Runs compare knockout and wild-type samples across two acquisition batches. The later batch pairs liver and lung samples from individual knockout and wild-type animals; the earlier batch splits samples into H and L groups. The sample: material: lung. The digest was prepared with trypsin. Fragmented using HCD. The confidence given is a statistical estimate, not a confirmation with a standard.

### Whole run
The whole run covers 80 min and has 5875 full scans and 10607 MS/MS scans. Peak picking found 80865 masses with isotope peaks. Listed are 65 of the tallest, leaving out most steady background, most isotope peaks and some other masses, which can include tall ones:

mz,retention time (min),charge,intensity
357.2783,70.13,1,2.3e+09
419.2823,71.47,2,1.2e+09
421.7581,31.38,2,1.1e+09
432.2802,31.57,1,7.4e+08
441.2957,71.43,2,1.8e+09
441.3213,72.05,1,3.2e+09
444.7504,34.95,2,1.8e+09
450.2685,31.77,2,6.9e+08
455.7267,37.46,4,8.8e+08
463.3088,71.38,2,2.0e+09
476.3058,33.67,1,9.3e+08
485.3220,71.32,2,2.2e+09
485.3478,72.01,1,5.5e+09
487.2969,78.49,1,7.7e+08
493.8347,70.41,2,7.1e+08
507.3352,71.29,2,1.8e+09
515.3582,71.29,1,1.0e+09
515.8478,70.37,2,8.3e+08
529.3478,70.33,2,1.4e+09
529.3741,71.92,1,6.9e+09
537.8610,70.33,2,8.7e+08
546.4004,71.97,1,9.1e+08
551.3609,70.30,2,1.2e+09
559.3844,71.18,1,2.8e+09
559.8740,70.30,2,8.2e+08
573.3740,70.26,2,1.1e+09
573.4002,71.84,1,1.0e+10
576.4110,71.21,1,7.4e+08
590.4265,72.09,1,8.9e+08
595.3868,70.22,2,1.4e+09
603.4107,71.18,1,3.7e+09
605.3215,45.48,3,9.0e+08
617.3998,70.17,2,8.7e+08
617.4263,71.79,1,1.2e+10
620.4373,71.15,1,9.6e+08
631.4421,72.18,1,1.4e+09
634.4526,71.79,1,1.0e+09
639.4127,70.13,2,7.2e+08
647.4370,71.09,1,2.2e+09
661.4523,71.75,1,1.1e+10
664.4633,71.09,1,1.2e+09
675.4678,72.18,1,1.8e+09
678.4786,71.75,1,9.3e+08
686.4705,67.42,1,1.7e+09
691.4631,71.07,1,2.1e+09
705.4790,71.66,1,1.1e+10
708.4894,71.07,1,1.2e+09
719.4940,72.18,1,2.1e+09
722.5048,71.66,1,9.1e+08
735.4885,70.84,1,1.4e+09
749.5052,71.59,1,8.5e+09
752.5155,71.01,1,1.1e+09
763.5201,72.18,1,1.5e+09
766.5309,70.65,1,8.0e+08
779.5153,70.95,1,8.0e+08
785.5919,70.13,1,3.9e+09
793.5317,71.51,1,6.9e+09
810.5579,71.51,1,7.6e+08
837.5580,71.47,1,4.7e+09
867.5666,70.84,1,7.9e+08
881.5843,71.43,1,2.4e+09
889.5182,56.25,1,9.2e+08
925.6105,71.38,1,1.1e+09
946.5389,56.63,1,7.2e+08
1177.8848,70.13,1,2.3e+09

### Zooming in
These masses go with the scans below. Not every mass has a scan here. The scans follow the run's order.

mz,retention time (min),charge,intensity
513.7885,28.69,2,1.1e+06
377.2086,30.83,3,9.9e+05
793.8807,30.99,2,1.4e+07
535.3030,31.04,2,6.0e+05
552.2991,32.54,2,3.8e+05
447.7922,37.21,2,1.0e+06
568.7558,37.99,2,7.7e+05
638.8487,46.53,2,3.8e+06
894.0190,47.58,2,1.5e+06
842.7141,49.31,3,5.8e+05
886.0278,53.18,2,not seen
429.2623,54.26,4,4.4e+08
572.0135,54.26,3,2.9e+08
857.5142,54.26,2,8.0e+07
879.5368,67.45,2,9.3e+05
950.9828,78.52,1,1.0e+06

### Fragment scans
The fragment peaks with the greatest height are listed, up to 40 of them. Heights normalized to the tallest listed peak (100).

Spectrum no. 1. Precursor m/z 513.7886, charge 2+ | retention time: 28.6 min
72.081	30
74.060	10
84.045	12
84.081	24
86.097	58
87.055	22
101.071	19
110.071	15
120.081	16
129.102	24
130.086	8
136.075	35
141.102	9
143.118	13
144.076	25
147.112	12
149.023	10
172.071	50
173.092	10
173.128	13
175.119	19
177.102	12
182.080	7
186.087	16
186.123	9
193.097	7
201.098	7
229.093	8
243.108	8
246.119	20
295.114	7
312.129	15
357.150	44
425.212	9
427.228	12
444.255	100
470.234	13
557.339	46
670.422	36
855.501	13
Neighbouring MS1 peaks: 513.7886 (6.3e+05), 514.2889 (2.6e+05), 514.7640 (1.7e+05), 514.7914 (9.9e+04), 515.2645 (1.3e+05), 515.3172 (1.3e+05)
Assigned peaks: y1 +R 175.119 | y4 +PTA 444.255 | y5 +I 557.339 | y6 +I 670.422 | y8 +GQ 855.501 | b2 +[+57.0215]-GG 172.071 | b3 +G 229.093 | b4 +Q 357.150 | b5 +I 470.234 | y4-NH3 427.228 | a1 87.055 | a2 144.076 | a3 201.098 | internal TA 173.092 | internal GQ 186.087 | internal GGQ 243.108 | imm. T 74.060 | imm. Q-NH3 84.045 | imm. L/I 86.097 | imm. Q 101.071
Proposed peptide: [+57.0215]-GGGQIIPTAR
How sure: moderate, 75%

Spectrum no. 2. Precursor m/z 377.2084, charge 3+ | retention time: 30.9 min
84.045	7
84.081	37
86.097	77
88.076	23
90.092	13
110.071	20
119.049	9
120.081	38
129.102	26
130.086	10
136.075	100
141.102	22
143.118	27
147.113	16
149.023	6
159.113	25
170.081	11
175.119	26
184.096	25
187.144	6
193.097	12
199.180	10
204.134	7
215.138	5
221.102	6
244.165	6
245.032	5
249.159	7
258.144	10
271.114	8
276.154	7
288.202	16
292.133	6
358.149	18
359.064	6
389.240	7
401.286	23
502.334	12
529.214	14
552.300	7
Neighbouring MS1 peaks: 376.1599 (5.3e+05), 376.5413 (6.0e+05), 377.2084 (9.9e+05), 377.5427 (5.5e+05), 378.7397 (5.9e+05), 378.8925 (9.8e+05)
Assigned peaks: y1 +R 175.119 | y2 +L 288.202 | y3 +L 401.286 | y4 +T 502.334 | b2 +[+57.0215]-YH 358.149 | b4 +GN 529.214 | a1 193.097 | internal TL-CO 187.144 | internal TL 215.138 | imm. L/I 86.097 | imm. H 110.071 | imm. Y 136.075
Proposed peptide: [+57.0215]-YHGNVTLLR
How sure: low, 60%
Competing matches: YH[+57.0215]GNVTLLR, very low, 10%

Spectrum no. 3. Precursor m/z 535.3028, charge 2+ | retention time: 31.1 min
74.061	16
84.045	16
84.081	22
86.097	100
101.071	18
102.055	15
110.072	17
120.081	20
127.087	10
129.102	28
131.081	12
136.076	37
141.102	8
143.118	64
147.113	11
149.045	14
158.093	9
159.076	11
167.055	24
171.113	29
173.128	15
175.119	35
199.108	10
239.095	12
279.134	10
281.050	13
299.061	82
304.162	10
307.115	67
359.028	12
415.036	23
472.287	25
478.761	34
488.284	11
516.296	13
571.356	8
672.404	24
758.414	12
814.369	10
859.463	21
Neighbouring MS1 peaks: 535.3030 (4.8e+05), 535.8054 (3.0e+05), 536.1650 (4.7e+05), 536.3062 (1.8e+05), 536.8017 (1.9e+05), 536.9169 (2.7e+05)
Assigned peaks: y1 +R 175.119 | y6 758.414 | y7 +T 859.463 | y8^2+ +P 478.761 | y1-NH3 158.093 | imm. T 74.061 | imm. Q-NH3 84.045 | imm. L/I 86.097 | imm. Q 101.071
Proposed peptide: IPTQQDVLR
How sure: low, 60%
Competing matches: LPTNQLDLR, very low, 20%

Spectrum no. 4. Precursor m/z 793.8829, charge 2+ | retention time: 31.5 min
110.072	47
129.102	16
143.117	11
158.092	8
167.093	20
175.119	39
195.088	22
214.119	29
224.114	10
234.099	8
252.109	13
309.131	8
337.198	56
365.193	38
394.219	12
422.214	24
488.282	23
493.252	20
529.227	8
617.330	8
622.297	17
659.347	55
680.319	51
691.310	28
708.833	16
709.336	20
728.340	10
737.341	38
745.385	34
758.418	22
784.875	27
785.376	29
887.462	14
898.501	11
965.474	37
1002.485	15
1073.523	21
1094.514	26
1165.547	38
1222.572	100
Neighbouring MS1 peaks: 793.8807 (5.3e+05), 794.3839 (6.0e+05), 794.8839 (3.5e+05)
Assigned peaks: -
Proposed peptide: no confident match

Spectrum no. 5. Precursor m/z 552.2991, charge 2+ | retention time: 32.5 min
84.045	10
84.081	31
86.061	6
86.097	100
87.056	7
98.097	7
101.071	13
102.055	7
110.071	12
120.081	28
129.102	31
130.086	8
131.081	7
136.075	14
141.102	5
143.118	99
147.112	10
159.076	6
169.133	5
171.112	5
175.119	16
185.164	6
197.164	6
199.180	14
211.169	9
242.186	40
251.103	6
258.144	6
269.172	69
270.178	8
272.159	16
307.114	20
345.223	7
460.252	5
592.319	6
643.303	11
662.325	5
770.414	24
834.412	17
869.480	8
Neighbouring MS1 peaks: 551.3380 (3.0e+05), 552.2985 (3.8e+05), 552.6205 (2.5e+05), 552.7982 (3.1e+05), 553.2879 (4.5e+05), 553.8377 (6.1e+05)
Assigned peaks: y1 +R 175.119 | y3 +AV 345.223 | y4 +D 460.252 | y7 +NM[+15.9949]L 834.412 | b1 +[+57.0215]-L 171.112 | b2 +V 270.178 | y7-CH4SO 770.414 | y8-CH4SO 869.480 | a1 143.118 | a2 242.186 | imm. L/I 86.097 | imm. N 87.056
Proposed peptide: [+57.0215]-LVNM[+15.9949]LDAVR
How sure: low, 55%

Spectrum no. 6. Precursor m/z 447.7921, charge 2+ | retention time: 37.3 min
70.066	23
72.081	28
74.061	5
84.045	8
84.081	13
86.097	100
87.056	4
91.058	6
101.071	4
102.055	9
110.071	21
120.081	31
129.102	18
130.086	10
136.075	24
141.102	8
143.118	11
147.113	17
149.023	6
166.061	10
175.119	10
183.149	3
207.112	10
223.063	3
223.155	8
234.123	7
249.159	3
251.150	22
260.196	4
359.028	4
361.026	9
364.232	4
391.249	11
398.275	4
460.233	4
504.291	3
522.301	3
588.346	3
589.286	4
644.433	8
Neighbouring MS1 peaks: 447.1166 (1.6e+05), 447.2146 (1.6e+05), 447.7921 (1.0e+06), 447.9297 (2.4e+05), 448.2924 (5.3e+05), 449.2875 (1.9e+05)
Assigned peaks: y1 +K 147.113 | y2 +I 260.196 | y6 644.433 | y7^2+ +H 391.249 | b2 +LH 251.150 | b3 +L 364.232 | b5 +AS 522.301 | y1-H2O 129.102 | y1-NH3 130.086 | b5-H2O 504.291 | a2 223.155 | imm. K-NH3 84.081 | imm. L/I 86.097 | imm. H 110.071
Proposed peptide: LHLASLIK
How sure: very high, 99%

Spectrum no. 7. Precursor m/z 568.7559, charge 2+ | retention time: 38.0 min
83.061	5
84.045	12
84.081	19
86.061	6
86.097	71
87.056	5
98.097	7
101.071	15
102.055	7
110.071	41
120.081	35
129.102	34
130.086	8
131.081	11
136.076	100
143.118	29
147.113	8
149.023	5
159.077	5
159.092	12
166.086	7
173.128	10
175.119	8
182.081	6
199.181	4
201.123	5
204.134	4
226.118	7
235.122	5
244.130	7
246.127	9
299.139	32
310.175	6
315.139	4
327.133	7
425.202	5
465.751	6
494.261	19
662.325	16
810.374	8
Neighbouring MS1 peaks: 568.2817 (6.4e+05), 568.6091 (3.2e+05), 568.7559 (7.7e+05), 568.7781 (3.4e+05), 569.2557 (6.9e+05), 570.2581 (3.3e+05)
Assigned peaks: y1 +Y 182.081 | y2 +K 310.175 | y3 +D 425.202 | y7 810.374 | b2 +YY 327.133 | a2 299.139 | imm. K-NH3 84.081 | imm. Y 136.076 | imm. W 159.092
Proposed peptide: YYAGWADKY
How sure: low, 60%

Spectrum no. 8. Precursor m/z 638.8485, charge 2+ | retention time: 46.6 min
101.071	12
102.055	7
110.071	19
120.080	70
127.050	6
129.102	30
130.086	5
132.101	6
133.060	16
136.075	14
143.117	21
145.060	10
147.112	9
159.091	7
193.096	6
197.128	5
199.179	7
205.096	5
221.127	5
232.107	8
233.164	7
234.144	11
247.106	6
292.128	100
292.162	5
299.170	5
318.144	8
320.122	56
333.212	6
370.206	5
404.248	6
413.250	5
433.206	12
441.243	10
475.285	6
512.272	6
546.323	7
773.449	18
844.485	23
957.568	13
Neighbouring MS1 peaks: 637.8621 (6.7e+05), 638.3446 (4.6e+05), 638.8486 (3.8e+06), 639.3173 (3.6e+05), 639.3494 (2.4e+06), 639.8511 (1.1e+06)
Assigned peaks: y1 +K 147.112 | y2 +S 234.144 | y3 +V 333.212 | y4 +A 404.248 | y5 +A 475.285 | y6 +A 546.323 | y9 +GGI 773.449 | y10 +A 844.485 | y11 +L 957.568 | b2 +[+57.0215]-DF 320.122 | b3 +L 433.206 | y1-H2O 129.102 | y1-NH3 130.086 | a1 145.060 | a2 292.128 | internal LAGG 299.170 | imm. F 120.080
Proposed peptide: [+57.0215]-DFLAGGIAAAVSK
How sure: moderate, 65%

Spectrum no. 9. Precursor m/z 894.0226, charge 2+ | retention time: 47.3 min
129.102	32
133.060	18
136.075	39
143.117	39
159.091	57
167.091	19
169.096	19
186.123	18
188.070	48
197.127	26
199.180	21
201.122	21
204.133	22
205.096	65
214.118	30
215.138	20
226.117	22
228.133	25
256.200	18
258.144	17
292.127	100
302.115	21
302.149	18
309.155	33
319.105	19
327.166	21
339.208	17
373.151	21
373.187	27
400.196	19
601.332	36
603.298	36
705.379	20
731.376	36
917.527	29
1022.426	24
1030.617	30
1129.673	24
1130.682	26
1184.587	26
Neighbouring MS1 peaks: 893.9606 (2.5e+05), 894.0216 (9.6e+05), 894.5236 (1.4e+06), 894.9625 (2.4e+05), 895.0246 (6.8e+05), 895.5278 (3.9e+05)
Assigned peaks: y2 +GK 204.133 | y6 705.379 | y8 +VL 917.527 | y9 +I 1030.617 | y10 +V 1129.673 | y1-H2O 129.102 | y2-H2O 186.123 | a2 199.180 | a3 256.200 | y10 13C 1130.682
Proposed peptide: LLGNM[+15.9949]IVIVLGH[+57.0215]HLGK
How sure: very low, 20%
Competing matches: LLGNM[+15.9949]IVIVLGHH[+57.0215]LGK, very low, 20%

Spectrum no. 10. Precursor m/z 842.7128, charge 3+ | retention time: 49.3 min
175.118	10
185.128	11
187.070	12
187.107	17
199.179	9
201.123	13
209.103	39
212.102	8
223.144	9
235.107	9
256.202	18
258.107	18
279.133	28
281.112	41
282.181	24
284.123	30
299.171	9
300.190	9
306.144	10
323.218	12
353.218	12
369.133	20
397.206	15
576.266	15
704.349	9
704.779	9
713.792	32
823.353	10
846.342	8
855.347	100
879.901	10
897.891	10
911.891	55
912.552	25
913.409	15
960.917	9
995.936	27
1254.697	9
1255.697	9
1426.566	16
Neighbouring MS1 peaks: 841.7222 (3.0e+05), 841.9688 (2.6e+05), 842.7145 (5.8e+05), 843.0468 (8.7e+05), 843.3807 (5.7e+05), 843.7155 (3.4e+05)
Assigned peaks: y2 +DF 281.112 | b2 +AH 209.103 | b3 +C[+57.0215] 369.133 | b12 1426.566 | b12^2+ 713.792 | b15^2+ +PAD 855.347 | b16^2+ +L 911.891 | b18^2+ +PA 995.936 | b12-H2O^2+ 704.779 | b15-H2O^2+ 846.342 | internal AI 185.128 | internal AD 187.070 | internal LS 201.123 | internal AAD 258.107 | internal LPA 282.181 | internal PAD 284.123 | internal PAIA 353.218 | internal PADL 397.206
Proposed peptide: AHC[+57.0215]LSEVEHDTM[+15.9949]PADLPAIAADF
How sure: high, 90%

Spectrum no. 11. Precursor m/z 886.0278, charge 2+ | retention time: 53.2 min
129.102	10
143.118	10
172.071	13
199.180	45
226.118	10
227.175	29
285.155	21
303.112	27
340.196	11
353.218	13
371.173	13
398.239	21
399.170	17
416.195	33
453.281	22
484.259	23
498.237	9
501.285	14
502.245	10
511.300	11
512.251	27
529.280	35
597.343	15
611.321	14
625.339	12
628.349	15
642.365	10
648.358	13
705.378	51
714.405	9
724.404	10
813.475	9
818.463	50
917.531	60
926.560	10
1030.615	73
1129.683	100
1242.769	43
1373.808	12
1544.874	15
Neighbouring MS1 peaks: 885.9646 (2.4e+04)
Assigned peaks: y4 511.300 | y5 +H 648.358 | y6 +G 705.378 | y7 +L 818.463 | y8 +V 917.531 | y9 +I 1030.615 | y10 +V 1129.683 | y11 +I 1242.769 | y12 +M 1373.808 | y14 +GN 1544.874 | b2 +LL 227.175 | b4 +GN 398.239 | b5 +M 529.280 | b6 +I 642.365 | y1-H2O 129.102 | b5-NH3 512.251 | b6-NH3 625.339 | b7-NH3 724.404 | a2 199.180 | a5 501.285 | internal GN 172.071 | internal LGN 285.155 | internal GNM 303.112 | internal LGNM 416.195
Proposed peptide: LLGNMIVIVLGHH[+57.0215]LGK
How sure: moderate, 70%

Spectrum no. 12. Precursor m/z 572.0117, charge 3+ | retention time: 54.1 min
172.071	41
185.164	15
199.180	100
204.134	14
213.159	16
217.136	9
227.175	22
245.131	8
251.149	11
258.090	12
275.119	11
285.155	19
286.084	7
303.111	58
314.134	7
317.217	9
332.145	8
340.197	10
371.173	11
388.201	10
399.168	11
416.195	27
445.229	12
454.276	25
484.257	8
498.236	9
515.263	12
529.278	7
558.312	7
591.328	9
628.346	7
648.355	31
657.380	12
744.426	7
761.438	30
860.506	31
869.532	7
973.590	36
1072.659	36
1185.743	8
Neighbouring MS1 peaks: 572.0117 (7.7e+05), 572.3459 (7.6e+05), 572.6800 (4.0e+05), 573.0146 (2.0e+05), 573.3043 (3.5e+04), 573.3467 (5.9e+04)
Assigned peaks: y2 +GK 204.134 | y3 +L 317.217 | y4 +H 454.276 | y5 +H 591.328 | y6 +G 648.355 | y7 +L 761.438 | y8 +V 860.506 | y9 +I 973.590 | y10 +V 1072.659 | y11 +I 1185.743 | y14^2+ +GNM 744.426 | b2 +LL 227.175 | b5 +GNM 529.278 | a2 199.180 | internal GN 172.071 | internal IV-CO 185.164 | internal IV 213.159 | internal MI-CO 217.136 | internal MI 245.131 | internal HL 251.149 | internal LGN 285.155 | internal GNM 303.111 | internal GHH 332.145 | internal LGNM 416.195 | internal LGHH 445.229
Proposed peptide: LLGNMIVIVLGHHLGK
How sure: very high, 99%

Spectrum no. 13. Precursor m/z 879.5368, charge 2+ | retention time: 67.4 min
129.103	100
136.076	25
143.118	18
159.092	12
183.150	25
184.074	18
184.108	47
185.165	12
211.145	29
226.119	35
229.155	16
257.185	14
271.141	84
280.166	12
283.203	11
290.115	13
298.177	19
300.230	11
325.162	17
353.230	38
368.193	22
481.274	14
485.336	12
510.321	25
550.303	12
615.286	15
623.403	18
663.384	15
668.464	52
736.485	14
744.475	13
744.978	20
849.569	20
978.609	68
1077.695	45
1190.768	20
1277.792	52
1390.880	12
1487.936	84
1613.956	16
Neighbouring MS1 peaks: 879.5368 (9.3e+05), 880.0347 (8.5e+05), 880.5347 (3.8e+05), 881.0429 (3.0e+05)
Assigned peaks: y4 510.321 | y5 +L 623.403 | y6 +I 736.485 | y7 +I 849.569 | y8 +E 978.609 | y9 +V 1077.695 | y10 +L 1190.768 | y11 +S 1277.792 | y12 +L 1390.880 | y13 +P 1487.936 | y13^2+ 744.475 | b2 +[+57.0215]-VN 271.141 | b3 +P 368.193 | b4 +L 481.274 | b5-H2O 550.303 | b6-H2O 663.384 | a1 129.103 | internal PL-CO 183.150 | internal PL 211.145 | internal PLS-H2O 280.166 | internal PLS 298.177 | y13^2+ 13C 744.978
Proposed peptide: [+57.0215]-VNPLSLVEIILHVVR
How sure: moderate, 70%

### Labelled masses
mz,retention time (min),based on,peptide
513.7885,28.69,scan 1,[+57.0215]-GGGQIIPTAR (uncertain)
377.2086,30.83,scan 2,[+57.0215]-YHGNVTLLR (uncertain)
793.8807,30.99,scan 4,unassigned
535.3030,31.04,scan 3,IPTQQDVLR (uncertain)
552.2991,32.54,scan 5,[+57.0215]-LVNM[+15.9949]LDAVR (uncertain)
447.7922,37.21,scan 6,LHLASLIK
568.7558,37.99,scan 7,YYAGWADKY (uncertain)
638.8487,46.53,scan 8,[+57.0215]-DFLAGGIAAAVSK (uncertain)
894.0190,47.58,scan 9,LLGNM[+15.9949]IVIVLGH[+57.0215]HLGK (only a guess)
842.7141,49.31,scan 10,AHC[+57.0215]LSEVEHDTM[+15.9949]PADLPAIAADF
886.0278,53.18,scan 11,LLGNMIVIVLGHH[+57.0215]LGK (uncertain)
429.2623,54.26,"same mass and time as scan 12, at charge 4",LLGNMIVIVLGHHLGK
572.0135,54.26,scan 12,LLGNMIVIVLGHHLGK
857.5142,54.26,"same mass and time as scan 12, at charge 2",LLGNMIVIVLGHHLGK
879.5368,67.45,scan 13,[+57.0215]-VNPLSLVEIILHVVR (uncertain)
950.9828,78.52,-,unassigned